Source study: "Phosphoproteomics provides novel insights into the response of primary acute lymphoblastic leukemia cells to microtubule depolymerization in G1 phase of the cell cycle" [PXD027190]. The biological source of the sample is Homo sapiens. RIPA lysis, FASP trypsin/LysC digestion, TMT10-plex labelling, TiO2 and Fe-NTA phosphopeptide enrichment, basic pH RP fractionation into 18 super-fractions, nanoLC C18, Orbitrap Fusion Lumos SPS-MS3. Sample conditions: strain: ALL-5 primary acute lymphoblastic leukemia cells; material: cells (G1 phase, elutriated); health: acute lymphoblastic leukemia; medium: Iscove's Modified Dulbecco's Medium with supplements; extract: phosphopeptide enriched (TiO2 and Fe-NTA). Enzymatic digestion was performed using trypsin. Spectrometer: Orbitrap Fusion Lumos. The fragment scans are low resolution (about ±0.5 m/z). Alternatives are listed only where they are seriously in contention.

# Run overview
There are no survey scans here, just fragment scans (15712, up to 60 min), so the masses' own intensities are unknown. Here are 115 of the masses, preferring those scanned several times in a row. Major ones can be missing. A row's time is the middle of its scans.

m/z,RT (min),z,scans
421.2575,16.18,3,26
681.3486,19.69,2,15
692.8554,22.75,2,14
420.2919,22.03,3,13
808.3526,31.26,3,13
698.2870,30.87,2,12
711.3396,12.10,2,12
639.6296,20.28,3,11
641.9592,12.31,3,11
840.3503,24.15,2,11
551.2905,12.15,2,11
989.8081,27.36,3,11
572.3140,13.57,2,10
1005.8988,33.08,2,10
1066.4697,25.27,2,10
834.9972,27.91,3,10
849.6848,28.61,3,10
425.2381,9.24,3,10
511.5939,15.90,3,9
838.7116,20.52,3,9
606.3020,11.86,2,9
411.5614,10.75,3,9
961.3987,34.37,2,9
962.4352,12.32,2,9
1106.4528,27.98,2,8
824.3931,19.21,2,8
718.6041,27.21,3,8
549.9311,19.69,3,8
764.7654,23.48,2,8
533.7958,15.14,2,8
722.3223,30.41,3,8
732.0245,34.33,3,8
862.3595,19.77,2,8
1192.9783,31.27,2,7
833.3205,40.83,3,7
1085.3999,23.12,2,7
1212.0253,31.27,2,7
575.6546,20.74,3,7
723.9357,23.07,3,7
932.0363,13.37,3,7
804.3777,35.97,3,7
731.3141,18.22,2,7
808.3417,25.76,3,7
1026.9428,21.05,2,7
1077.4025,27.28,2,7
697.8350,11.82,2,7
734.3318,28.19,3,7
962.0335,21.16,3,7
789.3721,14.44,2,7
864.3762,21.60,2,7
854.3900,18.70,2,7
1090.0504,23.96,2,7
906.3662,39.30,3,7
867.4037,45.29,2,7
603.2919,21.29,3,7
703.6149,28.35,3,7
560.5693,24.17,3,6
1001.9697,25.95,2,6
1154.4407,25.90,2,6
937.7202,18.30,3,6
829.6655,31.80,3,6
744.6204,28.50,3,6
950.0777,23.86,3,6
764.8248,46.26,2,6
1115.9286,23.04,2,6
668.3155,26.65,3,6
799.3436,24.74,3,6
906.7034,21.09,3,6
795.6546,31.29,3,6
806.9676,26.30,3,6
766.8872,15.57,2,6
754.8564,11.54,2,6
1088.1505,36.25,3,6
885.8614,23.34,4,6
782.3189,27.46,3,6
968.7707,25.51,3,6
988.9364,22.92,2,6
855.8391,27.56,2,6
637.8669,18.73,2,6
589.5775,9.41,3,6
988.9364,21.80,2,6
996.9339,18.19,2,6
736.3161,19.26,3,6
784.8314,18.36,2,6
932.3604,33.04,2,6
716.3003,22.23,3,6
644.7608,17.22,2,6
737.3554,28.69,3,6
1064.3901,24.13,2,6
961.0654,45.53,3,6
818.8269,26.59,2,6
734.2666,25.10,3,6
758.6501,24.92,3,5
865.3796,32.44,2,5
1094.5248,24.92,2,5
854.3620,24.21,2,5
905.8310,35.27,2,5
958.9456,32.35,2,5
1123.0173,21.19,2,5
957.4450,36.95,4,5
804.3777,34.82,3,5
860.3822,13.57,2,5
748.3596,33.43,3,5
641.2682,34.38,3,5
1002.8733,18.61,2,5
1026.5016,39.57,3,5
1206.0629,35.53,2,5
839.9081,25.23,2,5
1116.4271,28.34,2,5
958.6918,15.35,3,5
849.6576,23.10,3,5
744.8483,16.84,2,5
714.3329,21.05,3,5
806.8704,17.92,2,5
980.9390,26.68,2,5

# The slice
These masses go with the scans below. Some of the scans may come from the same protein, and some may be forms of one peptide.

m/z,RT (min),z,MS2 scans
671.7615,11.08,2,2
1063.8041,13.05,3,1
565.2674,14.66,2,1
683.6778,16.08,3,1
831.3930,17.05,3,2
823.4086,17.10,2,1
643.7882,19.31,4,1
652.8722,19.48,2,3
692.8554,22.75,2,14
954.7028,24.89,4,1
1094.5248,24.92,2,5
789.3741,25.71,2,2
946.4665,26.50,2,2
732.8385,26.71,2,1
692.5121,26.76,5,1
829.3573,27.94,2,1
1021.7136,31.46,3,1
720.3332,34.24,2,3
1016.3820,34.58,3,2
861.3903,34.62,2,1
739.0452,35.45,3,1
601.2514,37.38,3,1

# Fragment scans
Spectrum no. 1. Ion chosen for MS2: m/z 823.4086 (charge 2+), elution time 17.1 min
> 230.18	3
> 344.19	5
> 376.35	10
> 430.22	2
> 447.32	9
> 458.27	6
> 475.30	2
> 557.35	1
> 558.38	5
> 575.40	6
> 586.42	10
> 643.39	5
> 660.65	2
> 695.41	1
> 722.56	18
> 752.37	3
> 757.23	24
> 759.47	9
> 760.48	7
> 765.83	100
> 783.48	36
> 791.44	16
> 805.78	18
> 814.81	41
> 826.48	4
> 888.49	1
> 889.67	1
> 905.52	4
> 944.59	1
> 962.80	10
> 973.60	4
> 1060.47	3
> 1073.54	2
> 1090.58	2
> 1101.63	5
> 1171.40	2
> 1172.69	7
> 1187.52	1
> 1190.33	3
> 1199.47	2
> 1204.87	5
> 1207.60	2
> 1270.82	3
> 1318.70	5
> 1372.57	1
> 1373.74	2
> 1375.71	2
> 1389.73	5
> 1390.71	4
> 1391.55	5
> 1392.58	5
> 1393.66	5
Assigned peaks: y1 +K[TMT6plex] 376.35, y2 +A 447.32, y3 +Q 575.40, y4 +F 722.56, y7 +GNS[Phospho] 1060.47, b1 +[TMT6plex]-N 344.19, b2 +N 458.27, b3 +Q 586.42, b4 +G 643.39, b5 +N 757.23, b8 +S[Phospho]FQ 1199.47, y3-H2O 557.35, y5-H3PO4 791.44, y6-H3PO4 905.52, y8-H3PO4 1090.58, b6-H3PO4 826.48, b7-H3PO4 973.60, b8-H3PO4 1101.63, b9-H3PO4 1172.69, p-H2O^2 814.81
Top hit: [TMT6plex]-NNQGNS[Phospho]FQAK[TMT6plex] (99%)
Protein: PHD finger protein 20-like protein 1 (PHF20L1, A8MW92)

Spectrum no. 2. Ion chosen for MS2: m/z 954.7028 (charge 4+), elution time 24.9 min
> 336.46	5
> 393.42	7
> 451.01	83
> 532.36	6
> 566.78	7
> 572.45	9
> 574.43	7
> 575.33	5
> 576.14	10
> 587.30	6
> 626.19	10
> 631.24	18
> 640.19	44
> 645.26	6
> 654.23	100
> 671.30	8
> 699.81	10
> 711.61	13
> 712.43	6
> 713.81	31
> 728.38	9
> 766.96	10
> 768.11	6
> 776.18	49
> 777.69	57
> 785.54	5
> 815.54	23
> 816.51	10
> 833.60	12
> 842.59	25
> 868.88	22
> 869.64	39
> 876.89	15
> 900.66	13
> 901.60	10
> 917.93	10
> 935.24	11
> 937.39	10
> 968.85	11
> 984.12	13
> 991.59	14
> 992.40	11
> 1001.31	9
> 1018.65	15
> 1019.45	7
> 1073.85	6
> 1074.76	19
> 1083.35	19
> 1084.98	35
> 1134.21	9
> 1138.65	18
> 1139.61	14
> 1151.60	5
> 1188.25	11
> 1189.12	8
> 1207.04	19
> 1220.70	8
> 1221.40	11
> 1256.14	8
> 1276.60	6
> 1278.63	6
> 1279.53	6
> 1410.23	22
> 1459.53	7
Assigned peaks: y3 +PTK[TMT6plex] 574.43, y4 +P 671.30, y4^2 336.46, y5 +G 728.38, y6 +S 815.54, y9^2 +GRD 572.45, y12^2 +EDY 776.18, y13^2 +D 833.60, y14^2 +A 868.88, y16^2 +DD 984.12, b1 +[TMT6plex]-K[TMT6plex] 587.30, b3 +VV 785.54, b3^2 393.42, b4 +D 900.66, b4^2 451.01, b5^2 +Y 532.36, b6^2 +S 576.14, b7 +Q 1278.63, b7^2 640.19, b8^2 +F 713.81, b9^2 +Q 777.69, b21^3 1001.31, y17-H3PO4^2 1018.65, y20-H3PO4^2 1220.70, b13-H3PO4^2 991.59, b15-H3PO4^2 1084.98, b17-H3PO4^2 1207.04, y6 isotope 816.51
Top hit: [TMT6plex]-K[TMT6plex]VVDYSQFQES[Phospho]DDADEDYGRDSGPPTK[TMT6plex] (95%)
Protein: Nuclear ubiquitous casein and cyclin-dependent kinase substrate 1 (NUCKS1, Q9H1E3)

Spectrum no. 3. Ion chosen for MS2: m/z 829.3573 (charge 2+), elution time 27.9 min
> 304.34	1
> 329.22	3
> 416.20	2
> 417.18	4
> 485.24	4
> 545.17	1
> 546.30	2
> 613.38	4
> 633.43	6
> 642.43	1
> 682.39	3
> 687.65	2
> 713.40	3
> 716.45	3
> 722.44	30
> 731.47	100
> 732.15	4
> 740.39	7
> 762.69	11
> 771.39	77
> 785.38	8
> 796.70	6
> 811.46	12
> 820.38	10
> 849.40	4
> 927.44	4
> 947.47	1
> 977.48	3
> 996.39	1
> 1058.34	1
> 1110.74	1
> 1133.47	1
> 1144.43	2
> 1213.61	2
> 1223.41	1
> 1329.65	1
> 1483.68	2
Assigned peaks: y3 +IER 417.18, y4 +E 546.30, y5 +S 633.43, b1 +[TMT6plex]-V 329.22, b2 +S 416.20, b10 1483.68, y7-H3PO4 849.40, y8-H3PO4 977.48, y9-H3PO4 1144.43, b3-H3PO4 485.24, b4-H3PO4 613.38, b6-H3PO4 927.44, b8-H2O 1223.41, p-H2O^2 820.38
Top hit: [TMT6plex]-VSS[Phospho]QS[Phospho]FSEIER (80%); or [TMT6plex]-VSS[Phospho]QSFS[Phospho]EIER (15%)
Localization is not certain.
Protein: ADP-ribosylation factor GTPase-activating protein 2 (ARFGAP2, Q8N6H7)

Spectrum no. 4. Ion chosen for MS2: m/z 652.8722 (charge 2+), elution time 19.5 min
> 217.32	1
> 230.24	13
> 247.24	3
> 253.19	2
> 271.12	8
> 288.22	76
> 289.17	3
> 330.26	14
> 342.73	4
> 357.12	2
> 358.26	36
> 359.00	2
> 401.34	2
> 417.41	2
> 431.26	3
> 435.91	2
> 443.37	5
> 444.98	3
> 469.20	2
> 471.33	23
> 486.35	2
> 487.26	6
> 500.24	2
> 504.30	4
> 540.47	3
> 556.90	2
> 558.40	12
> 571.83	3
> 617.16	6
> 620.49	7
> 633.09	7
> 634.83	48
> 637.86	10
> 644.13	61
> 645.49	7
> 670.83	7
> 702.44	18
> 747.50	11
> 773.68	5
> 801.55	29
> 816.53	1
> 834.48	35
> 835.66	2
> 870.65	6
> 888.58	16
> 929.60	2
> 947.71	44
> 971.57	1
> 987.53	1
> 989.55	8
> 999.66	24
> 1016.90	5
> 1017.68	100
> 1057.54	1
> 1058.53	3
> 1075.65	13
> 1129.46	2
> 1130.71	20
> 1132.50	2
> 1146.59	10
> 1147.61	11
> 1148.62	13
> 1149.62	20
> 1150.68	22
Assigned peaks: y2 +IR 288.22, y3 +E 417.41, y4 +S 504.30, y7 +SGV 747.50, y8 +S 834.48, y9 +L 947.71, b1 +[TMT6plex]-Q 358.26, b2 +L 471.33, b3 +S 558.40, b4 +S 645.49, b5 +G 702.44, b6 +V 801.55, b7 +S 888.58, b8 +E 1017.68, b9 +I 1130.71, y4-NH3 487.26, y8-H2O 816.53, y9-H2O 929.60, b3-H2O 540.47, b7-H2O 870.65, b8-H2O 999.66, a1 330.26, a2 443.37, p-H2O^2 644.13, y8 isotope 835.66
Top hit: [TMT6plex]-QLSSGVSEIR (99%)
Protein: Heat shock protein beta-1 (HSPB1, P04792)

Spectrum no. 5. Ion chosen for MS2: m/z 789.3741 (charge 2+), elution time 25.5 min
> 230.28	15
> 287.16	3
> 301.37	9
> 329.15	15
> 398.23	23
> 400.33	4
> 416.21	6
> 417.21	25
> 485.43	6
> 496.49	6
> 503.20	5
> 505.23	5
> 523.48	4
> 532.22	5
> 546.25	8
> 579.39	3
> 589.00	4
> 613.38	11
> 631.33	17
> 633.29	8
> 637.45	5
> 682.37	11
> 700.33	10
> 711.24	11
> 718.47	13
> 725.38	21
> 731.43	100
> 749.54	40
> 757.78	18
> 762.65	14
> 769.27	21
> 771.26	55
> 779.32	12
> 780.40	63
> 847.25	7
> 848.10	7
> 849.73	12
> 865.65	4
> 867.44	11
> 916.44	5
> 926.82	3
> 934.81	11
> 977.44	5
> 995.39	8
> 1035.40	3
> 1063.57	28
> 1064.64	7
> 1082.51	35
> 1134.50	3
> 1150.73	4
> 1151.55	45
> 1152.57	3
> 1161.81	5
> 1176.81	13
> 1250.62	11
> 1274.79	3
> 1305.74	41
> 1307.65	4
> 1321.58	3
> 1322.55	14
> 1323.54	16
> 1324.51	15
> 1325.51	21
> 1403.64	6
Assigned peaks: y3 +IER 417.21, y4 +E 546.25, y5 +S 633.29, y7 +SF 867.44, y8 +Q 995.39, y9 +S 1082.51, b1 +[TMT6plex]-V 329.15, b4 +S[Phospho]SQ 711.24, b9 1274.79, b10 +E 1403.64, y2-NH3 287.16, y3-NH3 400.33, y8-H2O 977.44, y10-H3PO4 1151.55, b2-H3PO4 398.23, b3-H3PO4 485.43, b4-H3PO4 613.38, b5-H3PO4 700.33, b6-H3PO4 847.25, b8-H3PO4 1063.57, b10-H3PO4 1305.74, a1 301.37, b8-H3PO4 isotope 1064.64, y10-H3PO4 isotope 1152.57
Top hit: [TMT6plex]-VS[Phospho]SQSFSEIER (65%); or [TMT6plex]-VSS[Phospho]QSFSEIER (15%); or [TMT6plex]-VSSQSFS[Phospho]EIER (10%); or [TMT6plex]-VSSQS[Phospho]FSEIER (5%)
Localization is not certain.
Protein: ADP-ribosylation factor GTPase-activating protein 2 (ARFGAP2, Q8N6H7)

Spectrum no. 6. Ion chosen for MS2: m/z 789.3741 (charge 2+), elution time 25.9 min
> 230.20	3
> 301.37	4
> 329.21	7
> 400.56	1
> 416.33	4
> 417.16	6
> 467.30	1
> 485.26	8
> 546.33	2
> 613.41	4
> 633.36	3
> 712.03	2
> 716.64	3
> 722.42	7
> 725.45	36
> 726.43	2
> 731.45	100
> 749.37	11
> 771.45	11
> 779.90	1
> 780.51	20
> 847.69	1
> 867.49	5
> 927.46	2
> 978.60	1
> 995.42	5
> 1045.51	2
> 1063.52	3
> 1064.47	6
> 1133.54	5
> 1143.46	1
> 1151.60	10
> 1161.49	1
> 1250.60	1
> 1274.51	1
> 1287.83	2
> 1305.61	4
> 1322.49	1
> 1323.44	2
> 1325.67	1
Assigned peaks: y3 +IER 417.16, y4 +E 546.33, y5 +S 633.36, y7 +SF 867.49, y8 +Q 995.42, b1 +[TMT6plex]-V 329.21, b2 +S 416.33, b8 1161.49, y9-H3PO4 1064.47, y10-H3PO4 1151.60, b3-H3PO4 485.26, b4-H3PO4 613.41, b6-H2O 927.46, b8-H3PO4 1063.52, b10-H3PO4 1305.61, a1 301.37, a8 1133.54
Top hit: [TMT6plex]-VSS[Phospho]QSFSEIER (98%)
Protein: ADP-ribosylation factor GTPase-activating protein 2 (ARFGAP2, Q8N6H7)

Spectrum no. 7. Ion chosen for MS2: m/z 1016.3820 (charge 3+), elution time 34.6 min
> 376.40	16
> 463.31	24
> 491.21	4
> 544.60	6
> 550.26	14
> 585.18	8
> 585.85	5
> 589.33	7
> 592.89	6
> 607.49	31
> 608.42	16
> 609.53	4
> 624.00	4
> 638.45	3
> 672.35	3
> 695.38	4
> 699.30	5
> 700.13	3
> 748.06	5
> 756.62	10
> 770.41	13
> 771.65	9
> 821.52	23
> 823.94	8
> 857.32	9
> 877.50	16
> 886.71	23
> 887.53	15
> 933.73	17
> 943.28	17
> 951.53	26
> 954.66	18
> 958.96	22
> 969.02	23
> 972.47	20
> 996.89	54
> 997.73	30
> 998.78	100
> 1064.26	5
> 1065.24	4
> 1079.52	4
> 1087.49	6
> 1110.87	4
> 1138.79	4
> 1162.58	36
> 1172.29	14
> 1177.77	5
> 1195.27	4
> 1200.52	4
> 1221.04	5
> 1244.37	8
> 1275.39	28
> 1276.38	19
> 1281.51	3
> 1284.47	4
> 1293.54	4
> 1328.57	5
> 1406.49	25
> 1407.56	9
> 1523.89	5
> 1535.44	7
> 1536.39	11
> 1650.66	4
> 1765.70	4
Assigned peaks: y1 +K[TMT6plex] 376.40, y2 +S 463.31, y3 +S 550.26, y4 +G 607.49, y5 +Y 770.41, y10^2 699.30, y11^2 +D 756.62, y12^2 +E 821.52, y13^2 +M 886.71, y14^2 +L 943.28, y17^2 +EDF 1138.79, b8 1162.58, b9 +L 1275.39, b10 +M 1406.49, b11 +E 1535.44, b12 +D 1650.66, b13 +D 1765.70, b15^2 +DD 998.78, b18^2 +S[Phospho]DY 1221.04, y7-H3PO4 954.66, y9-H3PO4^2 592.89, b8-H3PO4 1064.26, b18-H3PO4^2 1172.29, b19-H3PO4^2 1200.52, y4 isotope 608.42, b8-H3PO4 isotope 1065.24, b9 isotope 1276.38, b10 isotope 1407.56
Top hit: [TMT6plex]-DS[Phospho]GSDEDFLMEDDDDS[Phospho]DYGSSK[TMT6plex] (50%); or [TMT6plex]-DSGS[Phospho]DEDFLMEDDDDS[Phospho]DYGSSK[TMT6plex] (45%)
Localization is not certain.
Protein: Nuclear ubiquitous casein and cyclin-dependent kinase substrate 1 (NUCKS1, Q9H1E3)

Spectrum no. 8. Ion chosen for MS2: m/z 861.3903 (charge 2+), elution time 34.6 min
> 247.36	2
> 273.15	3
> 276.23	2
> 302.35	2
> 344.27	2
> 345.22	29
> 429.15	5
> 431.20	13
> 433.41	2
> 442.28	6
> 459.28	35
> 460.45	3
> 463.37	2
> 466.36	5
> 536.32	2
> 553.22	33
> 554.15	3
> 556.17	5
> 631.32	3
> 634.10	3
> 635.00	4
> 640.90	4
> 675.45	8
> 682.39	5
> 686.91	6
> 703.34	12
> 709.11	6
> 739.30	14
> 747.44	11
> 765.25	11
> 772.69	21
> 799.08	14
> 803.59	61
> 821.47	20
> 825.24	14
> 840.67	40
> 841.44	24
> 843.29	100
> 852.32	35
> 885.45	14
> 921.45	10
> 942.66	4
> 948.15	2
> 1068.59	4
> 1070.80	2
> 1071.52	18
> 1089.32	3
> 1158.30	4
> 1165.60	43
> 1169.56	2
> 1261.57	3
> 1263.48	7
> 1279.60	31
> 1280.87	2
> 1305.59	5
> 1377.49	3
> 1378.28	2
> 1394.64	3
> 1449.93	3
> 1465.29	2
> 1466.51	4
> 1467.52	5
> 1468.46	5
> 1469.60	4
Assigned peaks: y4 466.36, y5 +S 553.22, y6 +E 682.39, y7 +G 739.30, y11 1263.48, y12 +N 1377.49, b1 +[TMT6plex]-D 345.22, b2 +N 459.28, b3 +P 556.17, b4 +F 703.34, b8 1169.56, y9-H3PO4 921.45, y10-H3PO4 1068.59, y11-H3PO4 1165.60, y12-H3PO4 1279.60, b2-NH3 442.28, b6-H3PO4 885.45, b8-H3PO4 1071.52, b10-H3PO4 1305.59, a2 431.20, a4 675.45, b2 isotope 460.45, y5 isotope 554.15
Top hit: [TMT6plex]-DNPFS[Phospho]LGESFGSR (99%)
Protein: ADP-ribosylation factor GTPase-activating protein 2 (ARFGAP2, Q8N6H7)

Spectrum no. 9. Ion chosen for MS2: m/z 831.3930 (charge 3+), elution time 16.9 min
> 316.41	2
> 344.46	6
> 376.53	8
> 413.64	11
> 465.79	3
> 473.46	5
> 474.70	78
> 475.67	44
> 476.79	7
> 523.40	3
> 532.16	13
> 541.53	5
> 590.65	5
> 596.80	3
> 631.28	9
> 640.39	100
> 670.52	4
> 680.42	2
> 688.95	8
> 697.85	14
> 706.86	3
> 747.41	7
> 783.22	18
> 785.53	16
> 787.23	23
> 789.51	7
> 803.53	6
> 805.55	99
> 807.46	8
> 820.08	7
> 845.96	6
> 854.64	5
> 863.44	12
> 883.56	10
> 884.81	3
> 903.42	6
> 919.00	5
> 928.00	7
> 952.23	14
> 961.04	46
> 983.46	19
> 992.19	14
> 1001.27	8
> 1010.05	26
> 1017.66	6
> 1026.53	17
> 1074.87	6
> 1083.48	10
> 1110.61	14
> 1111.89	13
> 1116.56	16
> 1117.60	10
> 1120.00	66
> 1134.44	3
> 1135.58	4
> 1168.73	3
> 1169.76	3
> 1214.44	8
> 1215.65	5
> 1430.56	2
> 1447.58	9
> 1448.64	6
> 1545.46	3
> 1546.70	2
Assigned peaks: y1 +K[TMT6plex] 376.53, y4^2 +K[TMT6plex]DV 474.70, y5^2 +D 532.16, y8^2 +DSE 697.85, y10^2 +SE 805.55, y14^2 1074.87, b5 883.56, b8 +SED 1214.44, b10 +SE 1430.56, b11 +D 1545.46, b4-H3PO4 670.52, b5-H3PO4 785.53, b8-H3PO4 1116.56, b10-H2O^2 706.86, b11-H3PO4 1447.58, a1 316.41, y7-H2O^2 or y7-NH3^2 631.28, b12^2 or b6-H2O 952.23, b8-H3PO4 isotope 1117.60, b11-H3PO4 isotope 1448.64
Top hit: [TMT6plex]-NS[Phospho]QEDSEDSEDK[TMT6plex]DVK[TMT6plex] (98%)
Protein: Nuclear ubiquitous casein and cyclin-dependent kinase substrate 1 (NUCKS1, Q9H1E3)

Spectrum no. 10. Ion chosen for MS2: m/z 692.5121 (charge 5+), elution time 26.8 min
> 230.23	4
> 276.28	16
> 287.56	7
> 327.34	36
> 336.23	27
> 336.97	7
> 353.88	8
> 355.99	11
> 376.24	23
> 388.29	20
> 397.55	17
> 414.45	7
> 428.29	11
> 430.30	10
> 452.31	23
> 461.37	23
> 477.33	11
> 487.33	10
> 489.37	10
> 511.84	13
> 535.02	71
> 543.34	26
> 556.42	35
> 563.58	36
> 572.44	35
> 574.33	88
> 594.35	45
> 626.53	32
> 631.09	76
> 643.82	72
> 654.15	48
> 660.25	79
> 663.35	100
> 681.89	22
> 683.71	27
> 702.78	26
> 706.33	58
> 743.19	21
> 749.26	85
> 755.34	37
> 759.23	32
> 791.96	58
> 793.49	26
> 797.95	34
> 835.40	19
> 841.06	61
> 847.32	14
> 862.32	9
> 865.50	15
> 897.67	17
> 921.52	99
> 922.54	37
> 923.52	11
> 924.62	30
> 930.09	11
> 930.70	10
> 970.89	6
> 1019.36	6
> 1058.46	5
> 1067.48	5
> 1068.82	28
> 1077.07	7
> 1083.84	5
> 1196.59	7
Against scan 2, the neutral mass is about 357.26 Da lighter. The peaks in common include that scan's y3, y4^2 and y9^2. Moved by the same mass, divided by the ion's charge: that scan's b3 to 428.29 (b2 here), b4 to 543.34 (b3 here), b5^2 to 353.88 (b4^2 here), b7 to 921.52 (b6 here), b7^2 to 461.37 (b6^2 here).
Assigned peaks: y1 +K[TMT6plex] 376.24, y2 +T 477.33, y3 +P 574.33, y3^2 287.56, y4^2 +P 336.23, y7 +DSG 930.70, y9^2 +GR 572.44, y17^2 1067.48, y19^3 +QE 797.95, b2 +[TMT6plex]-VV 428.29, b3 +D 543.34, b4 +Y 706.33, b4^2 353.88, b5 +S 793.49, b6 +Q 921.52, b6^2 461.37, b8 +FQ 1196.59, b13^2 897.67, b15^2 +DE 1019.36, b16^2 +D 1077.07, y17-H2O^2 1058.46, b15-H3PO4^2 970.89, b6 isotope 922.54
Top hit: [TMT6plex]-VVDYSQFQES[Phospho]DDADEDYGRDSGPPTK[TMT6plex] (98%)
Protein: Nuclear ubiquitous casein and cyclin-dependent kinase substrate 1 (NUCKS1, Q9H1E3)

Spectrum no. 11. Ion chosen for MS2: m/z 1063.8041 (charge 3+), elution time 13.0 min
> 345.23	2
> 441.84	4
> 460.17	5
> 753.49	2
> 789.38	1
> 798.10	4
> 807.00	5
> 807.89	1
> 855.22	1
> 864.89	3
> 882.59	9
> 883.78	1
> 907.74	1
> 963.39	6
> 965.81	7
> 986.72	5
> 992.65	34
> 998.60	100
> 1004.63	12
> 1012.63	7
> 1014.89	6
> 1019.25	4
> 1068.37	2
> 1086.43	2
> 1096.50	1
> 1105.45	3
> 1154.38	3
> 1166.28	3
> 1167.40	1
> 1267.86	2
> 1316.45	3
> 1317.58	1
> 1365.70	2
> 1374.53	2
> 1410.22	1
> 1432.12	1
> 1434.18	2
Assigned peaks: y5 882.59, y5^2 441.84, y9^2 807.00, y10^2 +D 864.89, y12^2 +S[Phospho]E 1012.63, b1 +[TMT6plex]-D 345.23, b2 +D 460.17, b8 1166.28, b15^2 1154.38, y12-H3PO4^2 963.39, y19-H3PO4^2 1374.53, b15-H3PO4^2 1105.45, y5 isotope 883.78, b8 isotope 1167.40
Top hit: [TMT6plex]-DDS[Phospho]HSAEDS[Phospho]EDEK[TMT6plex]EDHK[TMT6plex]NVR (45%); or [TMT6plex]-DDSHS[Phospho]AEDS[Phospho]EDEK[TMT6plex]EDHK[TMT6plex]NVR (45%)
Localization is not certain.
Protein: Nuclear ubiquitous casein and cyclin-dependent kinase substrate 1 (NUCKS1, Q9H1E3)

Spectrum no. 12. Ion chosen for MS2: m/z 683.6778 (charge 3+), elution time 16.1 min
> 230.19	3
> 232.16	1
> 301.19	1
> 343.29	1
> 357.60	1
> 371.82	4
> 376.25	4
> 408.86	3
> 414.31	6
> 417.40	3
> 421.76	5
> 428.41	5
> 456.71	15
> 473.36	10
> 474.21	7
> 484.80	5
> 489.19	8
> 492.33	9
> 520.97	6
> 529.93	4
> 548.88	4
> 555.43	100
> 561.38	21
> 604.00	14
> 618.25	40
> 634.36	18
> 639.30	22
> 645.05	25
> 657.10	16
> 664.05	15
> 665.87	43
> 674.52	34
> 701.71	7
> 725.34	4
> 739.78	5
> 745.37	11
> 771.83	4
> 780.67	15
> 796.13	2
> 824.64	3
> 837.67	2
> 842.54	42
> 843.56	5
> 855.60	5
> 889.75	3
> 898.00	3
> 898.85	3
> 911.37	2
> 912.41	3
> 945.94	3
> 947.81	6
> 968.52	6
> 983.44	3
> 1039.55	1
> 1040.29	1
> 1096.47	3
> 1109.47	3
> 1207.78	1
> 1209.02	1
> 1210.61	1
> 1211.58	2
Assigned peaks: y4 417.40, y6 +SG 561.38, y7 +L 674.52, y9 +PA 842.54, y9^2 421.76, b7^2 371.82, b8 +L 855.60, b8^2 428.41, b9 +G 912.41, b10 +A 983.44, b10^2 492.33, y11-H3PO4 968.52, y11-H3PO4^2 484.80, y12-H3PO4 1039.55, y13-H3PO4^2 548.88, b12-H3PO4^2 555.43, b13-H3PO4^2 604.00, b14-H3PO4^2 639.30, b9^2 or y10-H3PO4^2 456.71, y8 or b15^2 745.37, y9 isotope 843.56
Top hit: [TMT6plex]-RAGGGGGLGAGS[Phospho]PALSGGQGR (99%)
Protein: Ras-related protein Rab-12 (RAB12, Q6IQ22)

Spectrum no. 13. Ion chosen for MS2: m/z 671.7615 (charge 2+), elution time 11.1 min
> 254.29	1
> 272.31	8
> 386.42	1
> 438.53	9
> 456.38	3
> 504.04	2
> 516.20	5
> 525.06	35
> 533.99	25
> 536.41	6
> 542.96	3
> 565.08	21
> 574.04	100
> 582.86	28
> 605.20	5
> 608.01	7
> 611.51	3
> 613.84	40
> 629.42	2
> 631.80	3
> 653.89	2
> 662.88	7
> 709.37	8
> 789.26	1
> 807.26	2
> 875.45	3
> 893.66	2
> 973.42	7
Assigned peaks: y2 +PR 272.31, y2-H2O 254.29, y4-H3PO4 438.53, y5-H3PO4 605.20, b2-H3PO4 386.42, b4-H3PO4 709.37, b6-H3PO4 973.42, a2 456.38, p-H2O^2 662.88
Top hit: [TMT6plex]-S[Phospho]SRS[Phospho]S[Phospho]PPR (30%); or [TMT6plex]-SS[Phospho]RS[Phospho]S[Phospho]PPR (30%); or [TMT6plex]-S[Phospho]S[Phospho]RS[Phospho]SPPR (15%)
Localization is not certain.
Protein: Putative UPF0607 protein ENSP00000381514 (A8MUA0), if the peptide is right

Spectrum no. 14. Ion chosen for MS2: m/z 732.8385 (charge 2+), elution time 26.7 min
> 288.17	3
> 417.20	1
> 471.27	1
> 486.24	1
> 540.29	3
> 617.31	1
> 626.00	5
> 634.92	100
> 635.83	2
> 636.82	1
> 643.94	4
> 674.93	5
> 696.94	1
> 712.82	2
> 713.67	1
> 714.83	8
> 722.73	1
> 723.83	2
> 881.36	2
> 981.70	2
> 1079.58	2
Assigned peaks: y2 +IR 288.17, y3 +E 417.20, b6 881.36, y4-H3PO4 486.24, b3-H3PO4 540.29, b8-H3PO4 1079.58
Top hit: [TMT6plex]-QLS[Phospho]SGVS[Phospho]EIR (65%); or [TMT6plex]-QLSS[Phospho]GVS[Phospho]EIR (20%); or [TMT6plex]-QLS[Phospho]S[Phospho]GVSEIR (5%)
Localization is not certain.
Protein: Heat shock protein beta-1 (HSPB1, P04792)

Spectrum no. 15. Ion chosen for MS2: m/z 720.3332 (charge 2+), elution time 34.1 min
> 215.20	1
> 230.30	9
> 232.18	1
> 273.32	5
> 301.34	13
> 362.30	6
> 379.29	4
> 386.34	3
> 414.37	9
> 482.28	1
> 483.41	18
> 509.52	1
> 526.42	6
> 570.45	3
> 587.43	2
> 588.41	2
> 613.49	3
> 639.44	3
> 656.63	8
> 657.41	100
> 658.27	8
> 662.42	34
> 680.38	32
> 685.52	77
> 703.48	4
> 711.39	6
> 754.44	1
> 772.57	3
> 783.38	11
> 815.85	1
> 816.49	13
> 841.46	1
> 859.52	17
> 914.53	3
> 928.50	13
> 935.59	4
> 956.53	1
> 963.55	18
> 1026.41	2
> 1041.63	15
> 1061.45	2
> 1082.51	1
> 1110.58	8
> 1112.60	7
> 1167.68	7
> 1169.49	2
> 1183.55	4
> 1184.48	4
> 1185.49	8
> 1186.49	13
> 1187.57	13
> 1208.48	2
Assigned peaks: y3 +FGR 379.29, y4 +F 526.42, y5 +M 657.41, y6 +D 772.57, y7 +S 859.52, y8 +S[Phospho] 1026.41, b1 +[TMT6plex]-A 301.34, b2 +I 414.37, b5 +S[Phospho]SD 783.38, b6 +M 914.53, b7 +F 1061.45, y3-NH3 362.30, y5-H2O 639.44, y6-H2O 754.44, y7-H2O 841.46, y8-H3PO4 928.50, y9-H3PO4 1041.63, b3-H3PO4 483.41, b4-H3PO4 570.45, b5-H3PO4 685.52, b6-H3PO4 816.49, b7-H3PO4 963.55, b8-H3PO4 1110.58, b9-H3PO4 1167.68, a1 273.32, a2 386.34, p-H2O^2 711.39, y5 isotope 658.27
Top hit: [TMT6plex]-AIS[Phospho]SDMFFGR (85%); or [TMT6plex]-AISS[Phospho]DMFFGR (10%)
Localization is not certain.
Protein: ADP-ribosylation factor GTPase-activating protein 2 (ARFGAP2, Q8N6H7)

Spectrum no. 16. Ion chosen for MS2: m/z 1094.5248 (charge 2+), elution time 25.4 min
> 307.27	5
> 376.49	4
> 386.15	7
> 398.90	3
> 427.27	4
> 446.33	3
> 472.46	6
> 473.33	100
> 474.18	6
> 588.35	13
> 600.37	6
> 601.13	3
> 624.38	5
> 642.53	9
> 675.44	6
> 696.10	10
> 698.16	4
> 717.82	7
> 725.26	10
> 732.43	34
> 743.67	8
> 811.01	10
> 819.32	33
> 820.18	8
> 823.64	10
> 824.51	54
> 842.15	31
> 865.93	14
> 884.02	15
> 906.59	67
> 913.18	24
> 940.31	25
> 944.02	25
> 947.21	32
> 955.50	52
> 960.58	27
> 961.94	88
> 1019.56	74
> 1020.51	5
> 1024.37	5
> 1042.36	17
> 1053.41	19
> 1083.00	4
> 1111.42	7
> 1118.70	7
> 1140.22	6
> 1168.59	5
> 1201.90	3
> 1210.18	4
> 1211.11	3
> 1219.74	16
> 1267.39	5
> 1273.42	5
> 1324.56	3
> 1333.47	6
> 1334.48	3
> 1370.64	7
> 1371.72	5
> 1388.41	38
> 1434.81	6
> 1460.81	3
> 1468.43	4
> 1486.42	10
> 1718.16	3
Assigned peaks: y3 +AT[Phospho]R 427.27, b3 +[TMT6plex]-DWG 588.35, b4 +S 675.44, b5 +G 732.43, b6 +S 819.32, b6 isotope 820.18
Top hit: [TMT6plex]-DWGSGSDTLRC[Carbamidomethyl]LALAT[Phospho]R (25%); or [TMT6plex]-DWGSGSDT[Phospho]LRC[Carbamidomethyl]LALATR (10%); or [TMT6plex]-DWGSGS[Phospho]DTLRC[Carbamidomethyl]LALATR (10%)
Localization is not certain.
Protein: Sarcoplasmic/endoplasmic reticulum calcium ATPase 3 (ATP2A3, Q93084), if the peptide is right

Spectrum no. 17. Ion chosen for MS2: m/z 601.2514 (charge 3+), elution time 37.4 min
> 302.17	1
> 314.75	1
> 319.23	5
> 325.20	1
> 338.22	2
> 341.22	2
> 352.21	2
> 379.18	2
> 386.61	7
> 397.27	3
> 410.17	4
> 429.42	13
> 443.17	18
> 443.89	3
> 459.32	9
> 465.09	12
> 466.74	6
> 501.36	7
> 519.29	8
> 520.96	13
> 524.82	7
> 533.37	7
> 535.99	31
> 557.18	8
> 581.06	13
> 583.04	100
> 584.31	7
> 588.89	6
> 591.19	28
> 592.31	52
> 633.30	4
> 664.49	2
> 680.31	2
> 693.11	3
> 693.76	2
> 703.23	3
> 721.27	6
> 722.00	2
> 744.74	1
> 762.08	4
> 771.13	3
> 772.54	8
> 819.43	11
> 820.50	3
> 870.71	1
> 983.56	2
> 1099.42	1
Relative to scan 8, this peptide measures about 79.97 Da heavier. Shared peaks include that scan's b2. Moved by the same mass: that scan's y5 to 633.30, y7 to 819.43.
Assigned peaks: y3 +GSR 319.23, y5 +S[Phospho]F 633.30, y7 +GE 819.43, y7^2 410.17, y8^2 +L 466.74, y9 +S[Phospho] 1099.42, b2 +[TMT6plex]-DN 459.32, b6 983.56, b7^2 +G 520.96, y9-H3PO4^2 501.36, y12-H3PO4^2 680.31, b5-H3PO4 772.54, b6-H3PO4^2 443.17, y7 isotope 820.50
Top hit: [TMT6plex]-DNPFS[Phospho]LGES[Phospho]FGSR (90%)
Protein: ADP-ribosylation factor GTPase-activating protein 2 (ARFGAP2, Q8N6H7)

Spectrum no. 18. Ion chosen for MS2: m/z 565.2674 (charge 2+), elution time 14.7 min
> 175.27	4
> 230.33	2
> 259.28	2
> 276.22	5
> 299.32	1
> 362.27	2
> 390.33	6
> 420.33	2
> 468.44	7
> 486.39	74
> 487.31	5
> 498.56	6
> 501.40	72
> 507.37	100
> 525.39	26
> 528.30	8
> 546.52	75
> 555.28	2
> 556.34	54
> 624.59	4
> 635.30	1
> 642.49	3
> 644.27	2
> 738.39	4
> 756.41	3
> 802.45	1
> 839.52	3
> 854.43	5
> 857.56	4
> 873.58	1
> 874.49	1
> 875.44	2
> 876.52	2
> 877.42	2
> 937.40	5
Assigned peaks: y1 +R 175.27, y2 +T 276.22, y4 +PL 486.39, b1 +[TMT6plex]-C[Carbamidomethyl] 390.33, b3 +SS[Phospho] 644.27, b5 +PL 854.43, y2-NH3 259.28, y4-H2O 468.44, y6-H3PO4 642.49, b3-H3PO4 546.52, b5-H3PO4 756.41, b6-H3PO4 857.56, b6-H2O 937.40, a1 362.27, p-H2O^2 556.34, y4 isotope 487.31
Top hit: [TMT6plex]-C[Carbamidomethyl]SS[Phospho]PLTR (95%)
Protein: PHD finger protein 20-like protein 1 (PHF20L1, A8MW92)

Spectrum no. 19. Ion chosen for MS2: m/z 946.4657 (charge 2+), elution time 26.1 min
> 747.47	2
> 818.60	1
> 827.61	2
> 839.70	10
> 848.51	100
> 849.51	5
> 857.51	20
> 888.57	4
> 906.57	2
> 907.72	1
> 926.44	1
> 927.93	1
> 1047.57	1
Assigned peaks: b5-NH3 848.51, b7-H3PO4 1047.57, b5-NH3 isotope 849.51
Top hit: [TMT6plex]-ALS[Phospho]RQLS[Phospho]SGVSEIR (25%); or [TMT6plex]-ALS[Phospho]RQLSSGVS[Phospho]EIR (10%); or [TMT6plex]-ALS[Phospho]RQLSS[Phospho]GVSEIR (5%); or [TMT6plex]-ALSRQLS[Phospho]SGVS[Phospho]EIR (5%)
Localization is not certain.
Protein: Heat shock protein beta-1 (HSPB1, P04792), if the peptide is right

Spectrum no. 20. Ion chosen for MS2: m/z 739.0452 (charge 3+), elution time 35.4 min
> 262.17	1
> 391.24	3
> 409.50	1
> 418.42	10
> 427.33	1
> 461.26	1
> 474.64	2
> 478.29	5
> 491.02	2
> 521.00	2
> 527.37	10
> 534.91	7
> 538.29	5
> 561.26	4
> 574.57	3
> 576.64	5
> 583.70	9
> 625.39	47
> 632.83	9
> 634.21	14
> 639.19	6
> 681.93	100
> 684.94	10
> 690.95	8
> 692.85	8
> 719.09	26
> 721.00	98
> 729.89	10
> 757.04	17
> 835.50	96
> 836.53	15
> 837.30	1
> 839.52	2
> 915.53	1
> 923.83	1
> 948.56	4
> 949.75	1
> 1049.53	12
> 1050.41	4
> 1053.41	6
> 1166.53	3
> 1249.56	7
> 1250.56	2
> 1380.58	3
Assigned peaks: y2 +SR 262.17, y3 +E 391.24, y4 +F 538.29, y5 +T 639.19, y7 +PV 835.50, y7^2 418.42, y8 +I 948.56, y8^2 474.64, y9 +T 1049.53, b7 1053.41, b7^2 527.37, b8 +I 1166.53, b8^2 583.70, b9^2 +T 634.21, b10 +I 1380.58, b13^2 +PVT 839.52, b7-H3PO4^2 478.29, b8-H3PO4^2 534.91, b9-H2O 1249.56, b10-H2O^2 681.93, b9-H2O^2 or b4-H2O 625.39, y7 isotope 836.53, y8 isotope 949.75, y9 isotope 1050.41
Top hit: [TMT6plex]-LATQS[Phospho]NEITIPVTFESR (70%); or [TMT6plex]-LAT[Phospho]QSNEITIPVTFESR (25%)
Localization is not certain.
Protein: Heat shock protein beta-1 (HSPB1, P04792)

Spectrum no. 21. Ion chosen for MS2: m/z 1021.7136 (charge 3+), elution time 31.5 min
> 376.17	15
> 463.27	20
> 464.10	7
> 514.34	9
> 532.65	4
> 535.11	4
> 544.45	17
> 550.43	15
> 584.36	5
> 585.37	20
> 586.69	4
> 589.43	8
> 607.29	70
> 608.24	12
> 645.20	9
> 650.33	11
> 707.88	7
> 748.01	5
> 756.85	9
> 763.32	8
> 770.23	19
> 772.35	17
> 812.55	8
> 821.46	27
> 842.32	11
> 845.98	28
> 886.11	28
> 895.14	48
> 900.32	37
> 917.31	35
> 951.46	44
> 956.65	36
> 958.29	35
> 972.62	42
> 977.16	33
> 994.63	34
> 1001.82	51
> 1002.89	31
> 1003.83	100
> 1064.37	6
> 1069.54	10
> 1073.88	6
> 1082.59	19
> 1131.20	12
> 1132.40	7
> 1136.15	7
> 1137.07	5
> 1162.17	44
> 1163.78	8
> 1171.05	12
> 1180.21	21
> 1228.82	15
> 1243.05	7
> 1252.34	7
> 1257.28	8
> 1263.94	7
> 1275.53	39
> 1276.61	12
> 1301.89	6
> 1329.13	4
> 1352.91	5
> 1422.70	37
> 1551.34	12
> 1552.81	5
Assigned peaks: y1 +K[TMT6plex] 376.17, y2 +S 463.27, y3 +S 550.43, y4 +G 607.29, y5 +Y 770.23, y8^2 +DS[Phospho]D 584.36, y11^2 +DDD 756.85, y12^2 +E 821.46, y13^2 +M[Oxidation] 895.14, y14^2 +L 951.46, y16^2 +DF 1082.59, b6 900.32, b8 +DF 1162.17, b9 +L 1275.53, b10 +M[Oxidation] 1422.70, b11 +E 1551.34, b18^2 1228.82, y8-H3PO4 1069.54, y8-H3PO4^2 535.11, y10-H3PO4^2 650.33, y11-H3PO4^2 707.88, y12-H3PO4^2 772.35, y12-H2O^2 812.55, y13-H3PO4^2 845.98, b7-H3PO4 917.31, b8-H3PO4 1064.37, b13-H3PO4^2 842.32, b18-H3PO4^2 1180.21, y4-H2O or b9-H3PO4^2 589.43, y2 isotope 464.10, y4 isotope 608.24, b9 isotope 1276.61
Top hit: [TMT6plex]-DSGS[Phospho]DEDFLM[Oxidation]EDDDDS[Phospho]DYGSSK[TMT6plex] (50%); or [TMT6plex]-DS[Phospho]GSDEDFLM[Oxidation]EDDDDS[Phospho]DYGSSK[TMT6plex] (50%)
Localization is not certain.
Protein: Nuclear ubiquitous casein and cyclin-dependent kinase substrate 1 (NUCKS1, Q9H1E3)

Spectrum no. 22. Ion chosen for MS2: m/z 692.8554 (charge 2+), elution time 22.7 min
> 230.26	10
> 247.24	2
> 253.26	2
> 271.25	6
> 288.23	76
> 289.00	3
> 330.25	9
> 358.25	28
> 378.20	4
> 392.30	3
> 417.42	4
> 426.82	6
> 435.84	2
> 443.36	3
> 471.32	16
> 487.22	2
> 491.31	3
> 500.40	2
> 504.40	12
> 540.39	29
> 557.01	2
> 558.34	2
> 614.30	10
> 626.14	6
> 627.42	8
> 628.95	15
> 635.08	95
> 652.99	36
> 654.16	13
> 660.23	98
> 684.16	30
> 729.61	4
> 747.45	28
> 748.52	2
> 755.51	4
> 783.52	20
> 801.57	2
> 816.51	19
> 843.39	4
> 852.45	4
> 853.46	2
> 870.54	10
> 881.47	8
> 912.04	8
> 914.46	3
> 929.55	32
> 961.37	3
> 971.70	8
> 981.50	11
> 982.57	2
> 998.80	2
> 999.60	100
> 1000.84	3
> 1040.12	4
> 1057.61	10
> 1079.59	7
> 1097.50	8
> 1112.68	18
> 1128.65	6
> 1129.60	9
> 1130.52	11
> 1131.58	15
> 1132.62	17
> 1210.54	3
Against scan 4, the neutral mass is about 79.97 Da heavier. The peaks in common include that scan's b1, b2, y2, y3, y4 and y7. Shifted by that mass: scan 4's b6 to 881.47, b8 to 1097.50, b9 to 1210.54, y8 to 914.46.
Assigned peaks: y2 +IR 288.23, y3 +E 417.42, y4 +S 504.40, y6 +GV 660.23, y7 +S 747.45, y8 +S[Phospho] 914.46, b1 +[TMT6plex]-Q 358.25, b2 +L 471.32, b6 881.47, b8 +SE 1097.50, b9 +I 1210.54, y2-NH3 271.25, y4-NH3 487.22, y8-H3PO4 816.51, y9-H3PO4 929.55, b3-H3PO4 540.39, b4-H3PO4 627.42, b6-H3PO4 783.52, b7-H3PO4 870.54, b8-H3PO4 999.60, b8-H2O 1079.59, b9-H3PO4 1112.68, a1 330.25, a2 443.36, p-H2O^2 684.16, y7 isotope 748.52
Top hit: [TMT6plex]-QLS[Phospho]SGVSEIR (55%); or [TMT6plex]-QLSS[Phospho]GVSEIR (40%)
Localization is not certain.
Protein: Heat shock protein beta-1 (HSPB1, P04792)

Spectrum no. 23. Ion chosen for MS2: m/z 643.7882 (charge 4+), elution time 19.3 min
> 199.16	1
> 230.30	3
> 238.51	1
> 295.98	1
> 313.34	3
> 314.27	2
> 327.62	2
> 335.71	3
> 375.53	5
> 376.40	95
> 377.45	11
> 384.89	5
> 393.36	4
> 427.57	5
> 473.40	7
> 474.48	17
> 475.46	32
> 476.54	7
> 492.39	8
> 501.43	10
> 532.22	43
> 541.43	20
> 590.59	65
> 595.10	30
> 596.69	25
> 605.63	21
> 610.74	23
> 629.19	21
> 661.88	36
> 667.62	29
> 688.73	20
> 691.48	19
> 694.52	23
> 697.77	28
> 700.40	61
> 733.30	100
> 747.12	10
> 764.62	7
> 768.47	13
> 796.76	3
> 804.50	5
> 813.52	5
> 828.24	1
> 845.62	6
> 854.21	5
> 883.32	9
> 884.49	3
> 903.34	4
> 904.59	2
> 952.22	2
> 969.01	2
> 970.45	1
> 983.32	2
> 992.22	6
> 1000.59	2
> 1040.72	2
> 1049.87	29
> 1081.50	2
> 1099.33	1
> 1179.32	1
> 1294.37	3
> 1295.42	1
Compared with scan 9, the neutral mass is about 79.97 Da heavier. The peaks in common include that scan's b5, y1, y4^2, y5^2 and y8^2. Moved by the same mass, divided by the ion's charge: scan 9's b8 to 1294.37, y10^2 to 845.62.
Assigned peaks: y1 +K[TMT6plex] 376.40, y2 +V 475.46, y4^2 +K[TMT6plex]D 474.48, y5^2 +D 532.22, y8^2 +DSE 697.77, y10^2 +S[Phospho]E 845.62, y11^2 +D 903.34, b4 768.47, b5 +D 883.32, b8 +S[Phospho]ED 1294.37, b9^2 +S 691.48, b11^2 +ED 813.52, b12^2 +K[TMT6plex] 992.22, y10-H3PO4^2 796.76, y11-H3PO4^2 854.21, b7-H3PO4 1081.50, b10-H2O^2 747.12, b11-H3PO4^2 764.62, b11-H2O^2 804.50, b13-H3PO4^2 1000.59, b13-H2O^2 1040.72, b3-H3PO4 or b7-H3PO4^2 541.43, y3 or b7^2 590.59, y6^2 or y11-H2O^3 596.69, b13^2 or b14-H3PO4^2 1049.87, y1 isotope 377.45, y2 isotope 476.54, b5 isotope 884.49, b8 isotope 1295.42
Top hit: [TMT6plex]-NS[Phospho]QEDS[Phospho]EDSEDK[TMT6plex]DVK[TMT6plex] (70%); or [TMT6plex]-NS[Phospho]QEDSEDS[Phospho]EDK[TMT6plex]DVK[TMT6plex] (30%)
Localization is not certain.
Protein: Nuclear ubiquitous casein and cyclin-dependent kinase substrate 1 (NUCKS1, Q9H1E3)

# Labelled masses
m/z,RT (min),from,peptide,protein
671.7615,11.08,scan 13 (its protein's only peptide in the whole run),[TMT6plex]-S[Phospho]SRS[Phospho]S[Phospho]PPR (only a guess),"Putative UPF0607 protein ENSP00000381514 (A8MUA0), if the peptide is right (rests on one peptide)"
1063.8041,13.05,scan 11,[TMT6plex]-DDS[Phospho]HSAEDS[Phospho]EDEK[TMT6plex]EDHK[TMT6plex]NVR (site uncertain),NUCKS1
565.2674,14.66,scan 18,[TMT6plex]-C[Carbamidomethyl]SS[Phospho]PLTR,PHF20L1
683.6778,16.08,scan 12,[TMT6plex]-RAGGGGGLGAGS[Phospho]PALSGGQGR,RAB12
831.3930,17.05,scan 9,[TMT6plex]-NS[Phospho]QEDSEDSEDK[TMT6plex]DVK[TMT6plex],NUCKS1
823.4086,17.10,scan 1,[TMT6plex]-NNQGNS[Phospho]FQAK[TMT6plex],PHF20L1
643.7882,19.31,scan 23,[TMT6plex]-NS[Phospho]QEDS[Phospho]EDSEDK[TMT6plex]DVK[TMT6plex] (site uncertain),NUCKS1
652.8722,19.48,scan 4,[TMT6plex]-QLSSGVSEIR,HSPB1
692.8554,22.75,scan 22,[TMT6plex]-QLS[Phospho]SGVSEIR (site uncertain),HSPB1
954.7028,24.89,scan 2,[TMT6plex]-K[TMT6plex]VVDYSQFQES[Phospho]DDADEDYGRDSGPPTK[TMT6plex],NUCKS1
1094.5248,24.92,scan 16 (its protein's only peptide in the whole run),[TMT6plex]-DWGSGSDTLRC[Carbamidomethyl]LALAT[Phospho]R (only a guess),"ATP2A3, if the peptide is right (rests on one peptide)"
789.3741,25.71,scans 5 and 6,[TMT6plex]-VSS[Phospho]QSFSEIER,ARFGAP2
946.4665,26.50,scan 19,[TMT6plex]-ALS[Phospho]RQLS[Phospho]SGVSEIR (only a guess),"HSPB1, if the peptide is right"
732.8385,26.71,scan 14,[TMT6plex]-QLS[Phospho]SGVS[Phospho]EIR (site uncertain),HSPB1
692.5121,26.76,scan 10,[TMT6plex]-VVDYSQFQES[Phospho]DDADEDYGRDSGPPTK[TMT6plex],NUCKS1
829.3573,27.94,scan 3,[TMT6plex]-VSS[Phospho]QS[Phospho]FSEIER (site uncertain),ARFGAP2
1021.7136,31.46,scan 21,[TMT6plex]-DSGS[Phospho]DEDFLM[Oxidation]EDDDDS[Phospho]DYGSSK[TMT6plex] (site uncertain),NUCKS1
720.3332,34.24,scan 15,[TMT6plex]-AIS[Phospho]SDMFFGR (site uncertain),ARFGAP2
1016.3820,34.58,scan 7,[TMT6plex]-DS[Phospho]GSDEDFLMEDDDDS[Phospho]DYGSSK[TMT6plex] (site uncertain),NUCKS1
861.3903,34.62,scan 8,[TMT6plex]-DNPFS[Phospho]LGESFGSR,ARFGAP2
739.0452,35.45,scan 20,[TMT6plex]-LATQS[Phospho]NEITIPVTFESR (site uncertain),HSPB1
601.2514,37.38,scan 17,[TMT6plex]-DNPFS[Phospho]LGES[Phospho]FGSR,ARFGAP2

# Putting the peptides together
- Scans 1 and 18: 2 peptides of PHD finger protein 20-like protein 1 (PHF20L1, A8MW92). These scans cover residues 265-274 and 597-603 of its 1017 residues.
- Scans 2, 7, 9, 10, 11, 21 and 23: 5 peptides of Nuclear ubiquitous casein and cyclin-dependent kinase substrate 1 (NUCKS1, Q9H1E3). These scans cover residues 9-35, 53-67, 71-90 and 129-150 of its 243 residues.
- Scans 3, 5, 6, 8, 15 and 17: 3 peptides of ADP-ribosylation factor GTPase-activating protein 2 (ARFGAP2, Q8N6H7). These scans cover residues 236-246, 360-372 and 430-439 of its 521 residues.
- Scans 4, 14, 20 and 22: 2 peptides of Heat shock protein beta-1 (HSPB1, P04792). These scans cover residues 80-89 and 172-188 of its 205 residues. Scan 19 may belong here too.